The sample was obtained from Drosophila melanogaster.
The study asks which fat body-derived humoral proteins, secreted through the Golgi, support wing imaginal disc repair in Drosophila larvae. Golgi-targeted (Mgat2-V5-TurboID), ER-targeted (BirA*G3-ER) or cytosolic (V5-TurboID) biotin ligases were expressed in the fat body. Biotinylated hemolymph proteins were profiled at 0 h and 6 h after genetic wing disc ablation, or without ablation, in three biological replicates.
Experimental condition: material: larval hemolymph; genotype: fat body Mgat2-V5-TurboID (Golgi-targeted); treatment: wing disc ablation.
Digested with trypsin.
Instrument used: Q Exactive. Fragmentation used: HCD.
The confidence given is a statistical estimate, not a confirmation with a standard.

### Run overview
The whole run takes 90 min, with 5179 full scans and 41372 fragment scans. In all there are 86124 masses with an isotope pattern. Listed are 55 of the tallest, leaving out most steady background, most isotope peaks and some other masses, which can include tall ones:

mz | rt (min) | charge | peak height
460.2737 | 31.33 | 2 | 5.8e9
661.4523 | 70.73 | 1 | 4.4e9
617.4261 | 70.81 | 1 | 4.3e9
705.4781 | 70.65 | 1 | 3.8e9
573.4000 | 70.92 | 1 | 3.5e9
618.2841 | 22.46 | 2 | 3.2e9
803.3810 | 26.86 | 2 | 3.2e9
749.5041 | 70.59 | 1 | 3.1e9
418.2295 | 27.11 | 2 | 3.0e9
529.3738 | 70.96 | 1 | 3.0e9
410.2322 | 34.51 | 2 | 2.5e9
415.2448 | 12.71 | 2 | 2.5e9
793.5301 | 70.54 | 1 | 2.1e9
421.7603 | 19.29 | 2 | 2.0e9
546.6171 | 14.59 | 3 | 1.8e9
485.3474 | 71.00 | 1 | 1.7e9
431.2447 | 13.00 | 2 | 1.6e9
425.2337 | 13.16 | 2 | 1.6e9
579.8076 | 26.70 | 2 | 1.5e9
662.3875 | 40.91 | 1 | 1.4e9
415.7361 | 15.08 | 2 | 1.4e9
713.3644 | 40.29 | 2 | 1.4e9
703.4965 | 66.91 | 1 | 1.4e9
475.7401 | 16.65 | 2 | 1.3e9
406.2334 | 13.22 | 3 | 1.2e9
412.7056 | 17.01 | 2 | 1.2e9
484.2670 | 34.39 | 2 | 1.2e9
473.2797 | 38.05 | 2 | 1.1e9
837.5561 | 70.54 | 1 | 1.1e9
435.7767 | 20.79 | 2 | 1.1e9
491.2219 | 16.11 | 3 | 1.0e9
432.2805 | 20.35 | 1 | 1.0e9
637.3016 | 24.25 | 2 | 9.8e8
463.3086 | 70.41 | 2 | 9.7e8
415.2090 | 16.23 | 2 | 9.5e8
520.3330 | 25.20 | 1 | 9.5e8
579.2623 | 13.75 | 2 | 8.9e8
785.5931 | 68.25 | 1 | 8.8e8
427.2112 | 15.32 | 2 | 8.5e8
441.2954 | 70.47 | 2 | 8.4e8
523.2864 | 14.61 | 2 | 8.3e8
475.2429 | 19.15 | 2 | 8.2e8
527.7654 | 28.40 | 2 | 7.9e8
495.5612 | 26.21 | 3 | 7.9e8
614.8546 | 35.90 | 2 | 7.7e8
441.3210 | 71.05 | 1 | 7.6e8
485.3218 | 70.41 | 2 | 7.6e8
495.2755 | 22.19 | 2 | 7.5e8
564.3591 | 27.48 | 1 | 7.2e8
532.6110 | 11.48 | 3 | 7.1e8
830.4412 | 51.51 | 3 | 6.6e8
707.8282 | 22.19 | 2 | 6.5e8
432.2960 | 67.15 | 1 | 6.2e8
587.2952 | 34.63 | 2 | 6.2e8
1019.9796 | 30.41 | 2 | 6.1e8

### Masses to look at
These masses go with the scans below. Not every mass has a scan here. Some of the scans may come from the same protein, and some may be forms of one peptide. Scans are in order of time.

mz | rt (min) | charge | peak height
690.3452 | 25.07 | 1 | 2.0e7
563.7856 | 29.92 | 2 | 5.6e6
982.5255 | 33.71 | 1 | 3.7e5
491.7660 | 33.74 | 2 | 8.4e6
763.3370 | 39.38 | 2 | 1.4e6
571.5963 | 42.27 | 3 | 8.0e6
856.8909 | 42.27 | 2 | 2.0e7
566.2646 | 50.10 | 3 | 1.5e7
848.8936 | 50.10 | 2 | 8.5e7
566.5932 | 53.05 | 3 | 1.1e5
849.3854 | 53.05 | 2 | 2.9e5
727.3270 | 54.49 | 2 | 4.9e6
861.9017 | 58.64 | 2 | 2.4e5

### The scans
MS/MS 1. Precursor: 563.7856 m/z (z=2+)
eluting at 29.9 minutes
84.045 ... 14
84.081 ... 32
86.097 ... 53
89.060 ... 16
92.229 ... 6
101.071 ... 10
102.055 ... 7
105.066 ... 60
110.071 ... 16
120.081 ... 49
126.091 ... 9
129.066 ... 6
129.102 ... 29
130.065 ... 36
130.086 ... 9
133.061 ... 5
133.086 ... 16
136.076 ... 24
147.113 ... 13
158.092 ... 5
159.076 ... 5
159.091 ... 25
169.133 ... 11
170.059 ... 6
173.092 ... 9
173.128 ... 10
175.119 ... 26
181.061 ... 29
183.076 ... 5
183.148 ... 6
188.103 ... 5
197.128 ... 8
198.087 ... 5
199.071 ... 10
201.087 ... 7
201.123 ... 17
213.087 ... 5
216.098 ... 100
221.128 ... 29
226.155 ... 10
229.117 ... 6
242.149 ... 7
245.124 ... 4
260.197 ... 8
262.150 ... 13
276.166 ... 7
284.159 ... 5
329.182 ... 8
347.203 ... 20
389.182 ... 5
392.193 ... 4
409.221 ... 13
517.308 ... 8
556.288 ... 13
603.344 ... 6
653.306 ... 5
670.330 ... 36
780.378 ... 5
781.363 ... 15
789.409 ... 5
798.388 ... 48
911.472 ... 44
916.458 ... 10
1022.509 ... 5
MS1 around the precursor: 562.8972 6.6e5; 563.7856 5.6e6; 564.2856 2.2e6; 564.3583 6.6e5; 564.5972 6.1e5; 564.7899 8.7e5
What each peak is:
| m/z | ion |
|---|---|
| 175.119 | y1 |
| 262.150 | y2 |
| 409.221 | y3 |
| 556.288 | y4 |
| 670.330 | y5 |
| 798.388 | y6 |
| 911.472 | y7 |
| 216.098 | b2 |
| 329.182 | b3 |
| 158.092 | y1-NH3 |
| 245.124 | y2-NH3 |
| 392.193 | y3-NH3 |
| 653.306 | y5-NH3 |
| 780.378 | y6-H2O |
| 781.363 | y6-NH3 |
| 1022.509 | y8-NH3 |
| 198.087 | b2-H2O |
| 199.071 | b2-NH3 |
| 188.103 | a2 |
| 242.149 | internal QI |
| 84.045 | immonium Q-NH3 |
| 86.097 | immonium L/I |
| 101.071 | immonium Q |
| 120.081 | immonium F |
Match: SQIQNFFSR
Conf.: 99%
Protein: Larval serum protein 1 gamma chain (Lsp1gamma, P11997)

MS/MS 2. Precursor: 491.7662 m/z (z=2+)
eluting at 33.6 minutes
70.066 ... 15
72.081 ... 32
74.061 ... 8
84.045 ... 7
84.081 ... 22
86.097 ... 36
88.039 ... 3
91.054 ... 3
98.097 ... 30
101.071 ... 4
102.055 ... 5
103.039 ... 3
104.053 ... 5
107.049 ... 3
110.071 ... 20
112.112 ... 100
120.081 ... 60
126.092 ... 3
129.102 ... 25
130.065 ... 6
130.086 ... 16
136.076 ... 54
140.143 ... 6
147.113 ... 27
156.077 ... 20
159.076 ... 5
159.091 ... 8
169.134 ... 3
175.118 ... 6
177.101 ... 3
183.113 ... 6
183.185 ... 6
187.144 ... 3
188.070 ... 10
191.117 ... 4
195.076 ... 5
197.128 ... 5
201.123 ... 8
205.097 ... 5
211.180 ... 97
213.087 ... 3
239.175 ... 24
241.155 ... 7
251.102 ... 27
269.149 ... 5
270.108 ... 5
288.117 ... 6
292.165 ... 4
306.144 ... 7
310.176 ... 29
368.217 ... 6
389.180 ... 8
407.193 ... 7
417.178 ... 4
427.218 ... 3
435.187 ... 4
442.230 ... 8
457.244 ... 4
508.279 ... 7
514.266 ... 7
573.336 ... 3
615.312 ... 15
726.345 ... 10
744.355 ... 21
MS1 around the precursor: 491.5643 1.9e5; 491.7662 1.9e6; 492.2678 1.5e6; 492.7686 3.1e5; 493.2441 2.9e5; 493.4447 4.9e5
What each peak is:
| m/z | ion |
|---|---|
| 147.113 | y1 |
| 310.176 | y2 |
| 457.244 | y3 |
| 514.266 | y4 |
| 615.312 | y5 |
| 744.355 | y6 |
| 126.092 | b1 |
| 239.175 | b2 |
| 368.217 | b3 |
| 129.102 | y1-H2O |
| 130.086 | y1-NH3 |
| 292.165 | y2-H2O |
| 726.345 | y6-H2O |
| 508.279 | b5-H2O |
| 98.097 | a1 |
| 211.180 | a2 |
| 159.076 | internal TG |
| 177.101 | internal GF-CO |
| 205.097 | internal GF |
| 270.108 | internal ETG-H2O |
| 288.117 | internal ETG |
| 306.144 | internal TGF |
| 435.187 | internal ETGF |
| 72.081 | immonium V |
| 74.061 | immonium T |
| 84.045 | immonium E-H2O |
| 84.081 | immonium K-NH3 |
| 86.097 | immonium L/I |
| 102.055 | immonium E |
| 120.081 | immonium F |
| 136.076 | immonium Y |
Match: (+26)-VLETGFYK
Conf.: 85%
Protein: Larval serum protein 1 gamma chain (Lsp1gamma, P11997)

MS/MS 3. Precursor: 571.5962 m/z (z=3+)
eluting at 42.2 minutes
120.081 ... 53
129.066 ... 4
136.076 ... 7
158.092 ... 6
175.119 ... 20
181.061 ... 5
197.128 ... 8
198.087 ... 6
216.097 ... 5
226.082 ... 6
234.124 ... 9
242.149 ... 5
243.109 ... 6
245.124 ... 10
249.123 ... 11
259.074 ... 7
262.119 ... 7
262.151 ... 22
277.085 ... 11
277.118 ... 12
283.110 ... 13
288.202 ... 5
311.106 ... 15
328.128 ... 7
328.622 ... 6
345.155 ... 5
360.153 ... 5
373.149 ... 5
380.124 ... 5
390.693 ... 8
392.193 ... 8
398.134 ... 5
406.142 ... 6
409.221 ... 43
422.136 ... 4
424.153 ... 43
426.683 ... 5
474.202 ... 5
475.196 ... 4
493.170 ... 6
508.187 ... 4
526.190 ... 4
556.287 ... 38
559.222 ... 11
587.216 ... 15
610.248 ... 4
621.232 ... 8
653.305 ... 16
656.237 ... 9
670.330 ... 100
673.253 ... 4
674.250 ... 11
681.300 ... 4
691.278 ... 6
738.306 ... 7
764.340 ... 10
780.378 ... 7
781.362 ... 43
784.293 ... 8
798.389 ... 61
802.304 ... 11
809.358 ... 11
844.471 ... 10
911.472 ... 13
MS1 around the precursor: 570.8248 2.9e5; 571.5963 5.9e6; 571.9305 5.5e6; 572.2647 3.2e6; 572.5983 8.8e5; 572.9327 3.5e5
Compared with scan 1, the neutral mass is about 586.21 Da heavier. Recurring here: scan 1's y1, y2, y3, y4, y5, y6 and y7. Shifted by that mass: that scan's b2 to 802.304 (b6 here).
What each peak is:
| m/z | ion |
|---|---|
| 175.119 | y1 |
| 262.151 | y2 |
| 409.221 | y3 |
| 556.287 | y4 |
| 670.330 | y5 |
| 798.389 | y6 |
| 911.472 | y7 |
| 277.118 | b2 |
| 424.153 | b3 |
| 587.216 | b4 |
| 674.250 | b5 |
| 802.304 | b6 |
| 158.092 | y1-NH3 |
| 245.124 | y2-NH3 |
| 392.193 | y3-NH3 |
| 653.305 | y5-NH3 |
| 780.378 | y6-H2O |
| 781.362 | y6-NH3 |
| 390.693 | y6-H2O^2 |
| 360.153 | b3-CH4SO |
| 406.142 | b3-H2O |
| 610.248 | b5-CH4SO |
| 656.237 | b5-H2O |
| 738.306 | b6-CH4SO |
| 784.293 | b6-H2O |
| 249.123 | a2 |
| 559.222 | a4 |
| 198.087 | internal SQ-H2O |
| 216.097 | internal SQ |
| 234.124 | internal NF-CO |
| 242.149 | internal QI |
| 243.109 | internal QN |
| 259.074 | internal EM(ox)-H2O |
| 262.119 | internal NF |
| 277.085 | internal EM(ox) |
| 283.110 | internal M(ox)Y-CO |
| 311.106 | internal M(ox)Y |
| 120.081 | immonium F |
| 136.076 | immonium Y |
Match: FEM(ox)YSQIQNFFSR
Conf.: 99%
Protein: Larval serum protein 1 gamma chain (Lsp1gamma, P11997)

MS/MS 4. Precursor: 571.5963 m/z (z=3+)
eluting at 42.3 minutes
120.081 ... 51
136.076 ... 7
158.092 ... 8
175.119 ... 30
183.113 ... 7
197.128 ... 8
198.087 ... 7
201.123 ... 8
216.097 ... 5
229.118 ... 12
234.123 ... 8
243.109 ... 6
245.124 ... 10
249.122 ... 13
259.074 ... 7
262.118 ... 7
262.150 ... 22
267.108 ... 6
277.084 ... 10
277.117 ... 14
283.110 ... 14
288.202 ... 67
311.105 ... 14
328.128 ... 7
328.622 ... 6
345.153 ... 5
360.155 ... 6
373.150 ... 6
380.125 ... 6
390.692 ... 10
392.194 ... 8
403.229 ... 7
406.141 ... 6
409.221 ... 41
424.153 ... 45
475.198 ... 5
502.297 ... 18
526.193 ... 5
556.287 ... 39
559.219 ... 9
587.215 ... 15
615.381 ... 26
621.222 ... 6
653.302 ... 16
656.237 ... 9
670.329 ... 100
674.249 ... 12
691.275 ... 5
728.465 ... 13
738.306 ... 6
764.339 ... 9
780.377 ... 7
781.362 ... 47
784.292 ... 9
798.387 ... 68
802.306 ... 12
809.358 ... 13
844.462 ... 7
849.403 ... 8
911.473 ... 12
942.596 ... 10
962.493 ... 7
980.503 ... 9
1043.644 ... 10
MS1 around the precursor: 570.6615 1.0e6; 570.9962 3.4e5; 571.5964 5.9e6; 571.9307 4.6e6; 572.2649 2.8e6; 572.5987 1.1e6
The same precursor as scan 3 and at about the same time. Recurring here: scan 3's b6, y1, y2, y3, y4, y5, y6 and y7.
What each peak is:
| m/z | ion |
|---|---|
| 175.119 | y1 |
| 262.150 | y2 |
| 409.221 | y3 |
| 556.287 | y4 |
| 670.329 | y5 |
| 798.387 | y6 |
| 911.473 | y7 |
| 277.117 | b2 |
| 424.153 | b3 |
| 587.215 | b4 |
| 674.249 | b5 |
| 802.306 | b6 |
| 158.092 | y1-NH3 |
| 245.124 | y2-NH3 |
| 392.194 | y3-NH3 |
| 653.302 | y5-NH3 |
| 780.377 | y6-H2O |
| 781.362 | y6-NH3 |
| 390.692 | y6-H2O^2 |
| 360.155 | b3-CH4SO |
| 406.141 | b3-H2O |
| 656.237 | b5-H2O |
| 738.306 | b6-CH4SO |
| 784.292 | b6-H2O |
| 249.122 | a2 |
| 559.219 | a4 |
| 198.087 | internal SQ-H2O |
| 216.097 | internal SQ |
| 234.123 | internal NF-CO |
| 243.109 | internal QN |
| 259.074 | internal EM(ox)-H2O |
| 262.118 | internal NF |
| 277.084 | internal EM(ox) |
| 283.110 | internal M(ox)Y-CO |
| 311.105 | internal M(ox)Y |
| 526.193 | internal M(ox)YSQ |
| 120.081 | immonium F |
| 136.076 | immonium Y |
Match: FEM(ox)YSQIQNFFSR
Conf.: 99%
Protein: Larval serum protein 1 gamma chain (Lsp1gamma, P11997)

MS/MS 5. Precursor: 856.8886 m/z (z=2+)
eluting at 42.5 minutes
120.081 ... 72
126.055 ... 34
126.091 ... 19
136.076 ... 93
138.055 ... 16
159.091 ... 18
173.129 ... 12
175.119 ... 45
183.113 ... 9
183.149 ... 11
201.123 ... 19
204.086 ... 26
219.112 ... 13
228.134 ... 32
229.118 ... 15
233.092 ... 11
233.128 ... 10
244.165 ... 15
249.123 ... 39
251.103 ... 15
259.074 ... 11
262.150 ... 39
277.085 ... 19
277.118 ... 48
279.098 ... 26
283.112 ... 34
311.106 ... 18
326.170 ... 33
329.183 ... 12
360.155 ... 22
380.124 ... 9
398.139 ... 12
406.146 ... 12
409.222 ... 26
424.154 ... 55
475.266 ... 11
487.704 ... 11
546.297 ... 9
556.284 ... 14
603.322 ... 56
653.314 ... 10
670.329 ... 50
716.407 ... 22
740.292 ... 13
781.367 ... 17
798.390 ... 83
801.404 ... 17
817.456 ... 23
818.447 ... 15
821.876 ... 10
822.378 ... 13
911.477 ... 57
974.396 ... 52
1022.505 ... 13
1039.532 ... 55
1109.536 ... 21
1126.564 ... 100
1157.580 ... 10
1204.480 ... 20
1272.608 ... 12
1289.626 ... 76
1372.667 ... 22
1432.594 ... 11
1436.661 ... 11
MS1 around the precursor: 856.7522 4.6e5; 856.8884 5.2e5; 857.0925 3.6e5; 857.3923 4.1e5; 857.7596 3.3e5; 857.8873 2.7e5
Same neutral mass as scan 3, at another charge and at about the same time. Shared peaks include that scan's b3, y1, y2, y3, y4, y5, y6 and y7.
What each peak is:
| m/z | ion |
|---|---|
| 175.119 | y1 |
| 262.150 | y2 |
| 409.222 | y3 |
| 556.284 | y4 |
| 670.329 | y5 |
| 798.390 | y6 |
| 911.477 | y7 |
| 1039.532 | y8 |
| 1126.564 | y9 |
| 1289.626 | y10 |
| 1436.661 | y11 |
| 277.118 | b2 |
| 424.154 | b3 |
| 781.367 | y6-NH3 |
| 1022.505 | y8-NH3 |
| 1109.536 | y9-NH3 |
| 1272.608 | y10-NH3 |
| 1372.667 | y11-CH4SO |
| 360.155 | b3-CH4SO |
| 406.146 | b3-H2O |
| 249.123 | a2 |
| 233.092 | internal YS-H2O |
| 251.103 | internal YS |
| 259.074 | internal EM(ox)-H2O |
| 277.085 | internal EM(ox) |
| 283.112 | internal M(ox)Y-CO |
| 311.106 | internal M(ox)Y |
| 329.183 | internal SQI |
| 380.124 | internal M(ox)YS-H2O |
| 398.139 | internal M(ox)YS |
| 120.081 | immonium F |
| 136.076 | immonium Y |
Match: FEM(ox)YSQIQNFFSR
Conf.: 99%
Protein: Larval serum protein 1 gamma chain (Lsp1gamma, P11997)

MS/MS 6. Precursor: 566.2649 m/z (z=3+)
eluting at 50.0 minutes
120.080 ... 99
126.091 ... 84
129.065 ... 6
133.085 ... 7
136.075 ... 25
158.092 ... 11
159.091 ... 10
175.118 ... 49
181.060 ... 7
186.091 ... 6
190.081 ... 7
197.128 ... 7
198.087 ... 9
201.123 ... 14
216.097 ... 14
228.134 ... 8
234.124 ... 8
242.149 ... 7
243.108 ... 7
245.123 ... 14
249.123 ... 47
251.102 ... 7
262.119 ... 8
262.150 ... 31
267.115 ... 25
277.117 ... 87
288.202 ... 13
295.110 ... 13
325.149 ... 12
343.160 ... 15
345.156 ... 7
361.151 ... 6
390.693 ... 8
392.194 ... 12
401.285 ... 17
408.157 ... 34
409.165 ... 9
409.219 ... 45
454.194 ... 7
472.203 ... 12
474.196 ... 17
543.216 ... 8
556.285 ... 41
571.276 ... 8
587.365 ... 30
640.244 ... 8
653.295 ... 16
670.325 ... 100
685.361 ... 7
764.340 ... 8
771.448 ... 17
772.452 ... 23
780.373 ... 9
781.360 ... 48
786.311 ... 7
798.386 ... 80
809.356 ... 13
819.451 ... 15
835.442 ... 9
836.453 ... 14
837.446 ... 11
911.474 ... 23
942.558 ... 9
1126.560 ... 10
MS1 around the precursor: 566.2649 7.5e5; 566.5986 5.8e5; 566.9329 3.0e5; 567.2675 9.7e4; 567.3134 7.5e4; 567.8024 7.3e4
Against scan 5, the neutral mass is about 15.99 Da lighter. Shared peaks include scan 5's y1, y2, y3, y4, y5, y6, y7 and y9. Shifted by that mass: scan 5's b3 to 408.157.
What each peak is:
| m/z | ion |
|---|---|
| 175.118 | y1 |
| 262.150 | y2 |
| 409.219 | y3 |
| 556.285 | y4 |
| 670.325 | y5 |
| 798.386 | y6 |
| 911.474 | y7 |
| 1126.560 | y9 |
| 277.117 | b2 |
| 408.157 | b3 |
| 786.311 | b6 |
| 158.092 | y1-NH3 |
| 245.123 | y2-NH3 |
| 392.194 | y3-NH3 |
| 780.373 | y6-H2O |
| 781.360 | y6-NH3 |
| 390.693 | y6-H2O^2 |
| 640.244 | b5-H2O |
| 249.123 | a2 |
| 198.087 | internal SQ-H2O |
| 216.097 | internal SQ |
| 234.124 | internal NF-CO |
| 242.149 | internal QI |
| 243.108 | internal QN |
| 251.102 | internal YS |
| 262.119 | internal NF |
| 267.115 | internal MY-CO |
| 295.110 | internal MY |
| 120.080 | immonium F |
| 136.075 | immonium Y |
Match: FEMYSQIQNFFSR
Conf.: 99%
Protein: Larval serum protein 1 gamma chain (Lsp1gamma, P11997)

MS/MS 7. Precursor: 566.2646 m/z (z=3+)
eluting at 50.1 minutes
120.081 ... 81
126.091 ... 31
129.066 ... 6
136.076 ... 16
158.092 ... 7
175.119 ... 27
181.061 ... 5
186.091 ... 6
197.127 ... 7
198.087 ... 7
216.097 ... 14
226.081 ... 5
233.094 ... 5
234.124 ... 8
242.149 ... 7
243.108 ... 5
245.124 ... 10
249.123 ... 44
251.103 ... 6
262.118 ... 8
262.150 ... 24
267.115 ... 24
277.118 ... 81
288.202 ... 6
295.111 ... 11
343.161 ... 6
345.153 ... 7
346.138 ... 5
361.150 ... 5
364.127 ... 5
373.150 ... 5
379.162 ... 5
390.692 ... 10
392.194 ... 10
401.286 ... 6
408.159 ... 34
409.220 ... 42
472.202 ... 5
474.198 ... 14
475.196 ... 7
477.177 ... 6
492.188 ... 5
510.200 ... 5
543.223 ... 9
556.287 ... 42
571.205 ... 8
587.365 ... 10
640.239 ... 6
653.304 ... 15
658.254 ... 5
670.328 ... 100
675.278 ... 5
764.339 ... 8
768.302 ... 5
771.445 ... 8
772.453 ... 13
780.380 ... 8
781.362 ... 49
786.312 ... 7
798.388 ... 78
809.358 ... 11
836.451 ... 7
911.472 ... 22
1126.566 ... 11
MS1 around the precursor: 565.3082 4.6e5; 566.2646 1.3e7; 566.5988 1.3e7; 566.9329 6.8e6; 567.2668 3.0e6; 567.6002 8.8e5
Same precursor as scan 6 and at about the same time. Shared peaks include scan 6's y1, y2, y3, y4, y5, y6, y7 and y9.
What each peak is:
| m/z | ion |
|---|---|
| 175.119 | y1 |
| 262.150 | y2 |
| 409.220 | y3 |
| 556.287 | y4 |
| 670.328 | y5 |
| 798.388 | y6 |
| 911.472 | y7 |
| 1126.566 | y9 |
| 277.118 | b2 |
| 408.159 | b3 |
| 658.254 | b5 |
| 786.312 | b6 |
| 158.092 | y1-NH3 |
| 245.124 | y2-NH3 |
| 392.194 | y3-NH3 |
| 653.304 | y5-NH3 |
| 780.380 | y6-H2O |
| 781.362 | y6-NH3 |
| 390.692 | y6-H2O^2 |
| 640.239 | b5-H2O |
| 768.302 | b6-H2O |
| 249.123 | a2 |
| 198.087 | internal SQ-H2O |
| 216.097 | internal SQ |
| 233.094 | internal YS-H2O |
| 234.124 | internal NF-CO |
| 242.149 | internal QI |
| 243.108 | internal QN |
| 251.103 | internal YS |
| 262.118 | internal NF |
| 267.115 | internal MY-CO |
| 295.111 | internal MY |
| 361.150 | internal YSQ-H2O |
| 379.162 | internal YSQ |
| 510.200 | internal MYSQ |
| 120.081 | immonium F |
| 136.076 | immonium Y |
Match: FEMYSQIQNFFSR
Conf.: 99%
Protein: Larval serum protein 1 gamma chain (Lsp1gamma, P11997)

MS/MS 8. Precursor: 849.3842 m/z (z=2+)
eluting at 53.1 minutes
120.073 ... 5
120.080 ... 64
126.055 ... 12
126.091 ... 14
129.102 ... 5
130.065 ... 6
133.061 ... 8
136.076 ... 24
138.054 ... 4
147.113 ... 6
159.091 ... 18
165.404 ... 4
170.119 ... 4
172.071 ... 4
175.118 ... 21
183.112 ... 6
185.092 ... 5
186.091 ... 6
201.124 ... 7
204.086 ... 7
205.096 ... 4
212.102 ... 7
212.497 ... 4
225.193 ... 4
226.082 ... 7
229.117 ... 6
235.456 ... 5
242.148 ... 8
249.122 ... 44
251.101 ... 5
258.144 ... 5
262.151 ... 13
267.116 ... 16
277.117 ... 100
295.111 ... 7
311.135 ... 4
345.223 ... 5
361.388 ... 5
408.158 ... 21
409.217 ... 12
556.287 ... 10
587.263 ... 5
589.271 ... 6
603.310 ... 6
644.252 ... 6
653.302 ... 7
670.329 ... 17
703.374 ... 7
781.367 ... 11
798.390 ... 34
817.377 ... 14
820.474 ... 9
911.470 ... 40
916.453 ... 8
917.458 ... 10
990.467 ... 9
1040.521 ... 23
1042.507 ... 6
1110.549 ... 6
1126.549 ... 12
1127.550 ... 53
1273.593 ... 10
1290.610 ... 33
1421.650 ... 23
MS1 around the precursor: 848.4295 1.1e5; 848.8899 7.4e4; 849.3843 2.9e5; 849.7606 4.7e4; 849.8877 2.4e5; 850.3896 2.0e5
Compared with scan 6, this peptide measures about 0.98 Da heavier. The peaks in common include that scan's b3, y1, y2, y3, y4, y5, y6 and y7. Shifted by that mass: scan 6's y9 to 1127.550.
What each peak is:
| m/z | ion |
|---|---|
| 175.118 | y1 |
| 262.151 | y2 |
| 409.217 | y3 |
| 556.287 | y4 |
| 670.329 | y5 |
| 798.390 | y6 |
| 911.470 | y7 |
| 1040.521 | y8 |
| 1127.550 | y9 |
| 1290.610 | y10 |
| 1421.650 | y11 |
| 277.117 | b2 |
| 408.158 | b3 |
| 653.302 | y5-NH3 |
| 781.367 | y6-NH3 |
| 1273.593 | y10-NH3 |
| 249.122 | a2 |
| 242.148 | internal IQ |
| 251.101 | internal YS |
| 267.116 | internal MY-CO |
| 295.111 | internal MY |
| 120.080 | immonium F |
| 136.076 | immonium Y |
Match: FEMYSQ(deam)IQNFFSR
Conf.: 99%
Protein: Larval serum protein 1 gamma chain (Lsp1gamma, P11997)

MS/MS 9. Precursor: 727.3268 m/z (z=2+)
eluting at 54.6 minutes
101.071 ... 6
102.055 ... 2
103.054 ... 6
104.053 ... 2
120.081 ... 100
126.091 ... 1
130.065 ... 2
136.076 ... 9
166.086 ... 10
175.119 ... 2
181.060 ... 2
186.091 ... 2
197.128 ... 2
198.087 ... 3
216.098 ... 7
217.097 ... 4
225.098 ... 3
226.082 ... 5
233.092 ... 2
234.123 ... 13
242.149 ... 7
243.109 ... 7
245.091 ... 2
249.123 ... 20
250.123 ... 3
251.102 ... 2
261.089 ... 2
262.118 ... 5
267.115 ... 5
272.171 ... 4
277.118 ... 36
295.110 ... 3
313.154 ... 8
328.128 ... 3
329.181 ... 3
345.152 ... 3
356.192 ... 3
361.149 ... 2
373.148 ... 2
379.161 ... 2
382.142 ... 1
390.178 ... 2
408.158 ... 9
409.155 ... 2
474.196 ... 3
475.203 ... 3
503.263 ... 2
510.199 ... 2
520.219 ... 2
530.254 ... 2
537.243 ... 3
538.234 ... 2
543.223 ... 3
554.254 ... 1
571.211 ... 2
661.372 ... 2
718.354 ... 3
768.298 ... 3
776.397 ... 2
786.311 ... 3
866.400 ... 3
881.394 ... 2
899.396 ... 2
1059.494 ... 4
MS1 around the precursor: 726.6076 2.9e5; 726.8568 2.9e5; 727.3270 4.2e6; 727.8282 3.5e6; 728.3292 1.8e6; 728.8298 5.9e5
Against scan 7, the neutral mass is about 243.13 Da lighter. The peaks in common include scan 7's b2, b3 and b6. Shifted by that mass: that scan's y3 to 166.086 (y1 here), y4 to 313.154 (y2 here).
What each peak is:
| m/z | ion |
|---|---|
| 166.086 | y1 |
| 313.154 | y2 |
| 277.118 | b2 |
| 408.158 | b3 |
| 786.311 | b6 |
| 899.396 | b7 |
| 537.243 | y4-H2O |
| 866.400 | y7-NH3 |
| 768.298 | b6-H2O |
| 249.123 | a2 |
| 198.087 | internal SQ-H2O |
| 216.098 | internal SQ |
| 233.092 | internal YS-H2O |
| 234.123 | internal NF-CO |
| 242.149 | internal QI |
| 243.109 | internal QN |
| 251.102 | internal YS |
| 261.089 | internal EM |
| 262.118 | internal NF |
| 267.115 | internal MY-CO |
| 295.110 | internal MY |
| 329.181 | internal SQI |
| 356.192 | internal IQN |
| 361.149 | internal YSQ-H2O |
| 379.161 | internal YSQ |
| 382.142 | internal MYS |
| 390.178 | internal QNF |
| 503.263 | internal IQNF |
| 510.199 | internal MYSQ |
| 101.071 | immonium Q |
| 102.055 | immonium E |
| 104.053 | immonium M |
| 120.081 | immonium F |
| 136.076 | immonium Y |
Match: FEMYSQIQNFF
Conf.: 99%
Protein: Larval serum protein 1 gamma chain (Lsp1gamma, P11997)

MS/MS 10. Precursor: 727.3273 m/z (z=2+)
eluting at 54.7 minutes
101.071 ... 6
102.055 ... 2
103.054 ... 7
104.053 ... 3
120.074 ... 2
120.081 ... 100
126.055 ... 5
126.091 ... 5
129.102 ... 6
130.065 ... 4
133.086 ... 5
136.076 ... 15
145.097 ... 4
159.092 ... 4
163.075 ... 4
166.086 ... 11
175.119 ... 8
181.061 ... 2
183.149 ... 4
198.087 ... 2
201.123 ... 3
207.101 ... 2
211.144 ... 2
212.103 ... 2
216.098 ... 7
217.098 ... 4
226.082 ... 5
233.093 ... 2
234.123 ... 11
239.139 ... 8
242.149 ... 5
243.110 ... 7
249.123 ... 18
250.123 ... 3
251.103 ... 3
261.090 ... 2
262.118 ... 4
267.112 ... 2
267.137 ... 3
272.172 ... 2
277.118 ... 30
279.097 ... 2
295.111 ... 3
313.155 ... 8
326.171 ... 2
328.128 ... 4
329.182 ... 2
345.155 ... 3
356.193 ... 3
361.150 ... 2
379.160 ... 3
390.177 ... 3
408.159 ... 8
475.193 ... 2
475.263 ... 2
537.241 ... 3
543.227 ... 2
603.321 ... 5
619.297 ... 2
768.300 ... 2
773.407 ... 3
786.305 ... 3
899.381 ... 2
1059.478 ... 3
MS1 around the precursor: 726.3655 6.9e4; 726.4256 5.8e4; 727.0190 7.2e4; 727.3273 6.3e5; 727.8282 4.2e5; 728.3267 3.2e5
Same precursor as scan 9 and at about the same time. The peaks in common include that scan's b2, b3, b6, y1 and y2.
What each peak is:
| m/z | ion |
|---|---|
| 166.086 | y1 |
| 313.155 | y2 |
| 277.118 | b2 |
| 408.159 | b3 |
| 786.305 | b6 |
| 768.300 | b6-H2O |
| 249.123 | a2 |
| 198.087 | internal SQ-H2O |
| 216.098 | internal SQ |
| 233.093 | internal YS-H2O |
| 234.123 | internal NF-CO |
| 242.149 | internal QI |
| 243.110 | internal QN |
| 251.103 | internal YS |
| 261.090 | internal EM |
| 262.118 | internal NF |
| 295.111 | internal MY |
| 329.182 | internal SQI |
| 356.193 | internal IQN |
| 361.150 | internal YSQ-H2O |
| 379.160 | internal YSQ |
| 390.177 | internal QNF |
| 101.071 | immonium Q |
| 102.055 | immonium E |
| 104.053 | immonium M |
| 120.081 | immonium F |
| 136.076 | immonium Y |
Match: FEMYSQIQNFF
Conf.: 99%
Protein: Larval serum protein 1 gamma chain (Lsp1gamma, P11997)

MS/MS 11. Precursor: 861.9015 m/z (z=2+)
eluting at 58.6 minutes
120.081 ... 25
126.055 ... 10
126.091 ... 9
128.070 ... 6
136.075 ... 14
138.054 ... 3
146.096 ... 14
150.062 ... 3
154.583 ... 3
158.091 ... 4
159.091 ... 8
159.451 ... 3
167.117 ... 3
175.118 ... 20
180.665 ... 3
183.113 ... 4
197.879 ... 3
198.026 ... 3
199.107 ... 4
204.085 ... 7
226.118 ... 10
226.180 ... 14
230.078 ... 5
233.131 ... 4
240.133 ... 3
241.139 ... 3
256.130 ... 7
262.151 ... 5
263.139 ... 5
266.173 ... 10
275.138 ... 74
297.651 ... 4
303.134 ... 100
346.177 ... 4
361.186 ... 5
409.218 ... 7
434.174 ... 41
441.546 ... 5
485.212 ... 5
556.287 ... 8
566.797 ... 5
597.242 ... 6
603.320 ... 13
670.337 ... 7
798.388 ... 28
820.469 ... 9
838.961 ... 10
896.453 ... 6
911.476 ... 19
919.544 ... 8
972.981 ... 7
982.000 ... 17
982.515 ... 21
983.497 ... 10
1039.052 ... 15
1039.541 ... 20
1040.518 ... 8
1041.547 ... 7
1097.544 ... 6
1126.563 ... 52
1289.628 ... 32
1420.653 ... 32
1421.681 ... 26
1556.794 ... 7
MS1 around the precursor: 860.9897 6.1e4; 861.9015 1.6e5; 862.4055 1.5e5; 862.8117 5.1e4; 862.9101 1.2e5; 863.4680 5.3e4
Against scan 6, the neutral mass is about 26.02 Da heavier. Recurring here: scan 6's y1, y2, y3, y4, y5, y6, y7 and y9. Moved by the same mass: scan 6's b2 to 303.134, b3 to 434.174.
What each peak is:
| m/z | ion |
|---|---|
| 175.118 | y1 |
| 262.151 | y2 |
| 409.218 | y3 |
| 556.287 | y4 |
| 670.337 | y5 |
| 798.388 | y6 |
| 911.476 | y7 |
| 1039.541 | y8 |
| 1126.563 | y9 |
| 1289.628 | y10 |
| 1420.653 | y11 |
| 303.134 | b2 |
| 434.174 | b3 |
| 597.242 | b4 |
| 158.091 | y1-NH3 |
| 146.096 | a1 |
| 275.138 | a2 |
| 120.081 | immonium F |
| 136.075 | immonium Y |
Match: (+26)-FEMYSQIQNFFSR
Conf.: 85%
Protein: Larval serum protein 1 gamma chain (Lsp1gamma, P11997)

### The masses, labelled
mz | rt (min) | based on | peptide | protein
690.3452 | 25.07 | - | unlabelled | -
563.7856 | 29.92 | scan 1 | SQIQNFFSR | Lsp1gamma
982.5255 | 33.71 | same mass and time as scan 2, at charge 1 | (+26)-VLETGFYK | Lsp1gamma
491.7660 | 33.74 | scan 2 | (+26)-VLETGFYK | Lsp1gamma
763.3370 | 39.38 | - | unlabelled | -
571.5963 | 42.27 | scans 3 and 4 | FEM(ox)YSQIQNFFSR | Lsp1gamma
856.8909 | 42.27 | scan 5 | FEM(ox)YSQIQNFFSR | Lsp1gamma
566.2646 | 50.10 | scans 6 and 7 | FEMYSQIQNFFSR | Lsp1gamma
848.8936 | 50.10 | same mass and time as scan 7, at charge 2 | FEMYSQIQNFFSR | Lsp1gamma
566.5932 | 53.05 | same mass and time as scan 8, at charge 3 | FEMYSQ(deam)IQNFFSR | Lsp1gamma
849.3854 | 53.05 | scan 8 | FEMYSQ(deam)IQNFFSR | Lsp1gamma
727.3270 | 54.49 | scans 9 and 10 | FEMYSQIQNFF | Lsp1gamma
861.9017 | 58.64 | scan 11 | (+26)-FEMYSQIQNFFSR | Lsp1gamma

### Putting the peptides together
- Scans 1, 2, 3, 4, 5, 6, 7, 8, 9, 10 and 11: 4 peptides of Larval serum protein 1 gamma chain (Lsp1gamma, P11997). These scans cover residues 384-396 and 400-407 of its 772 residues.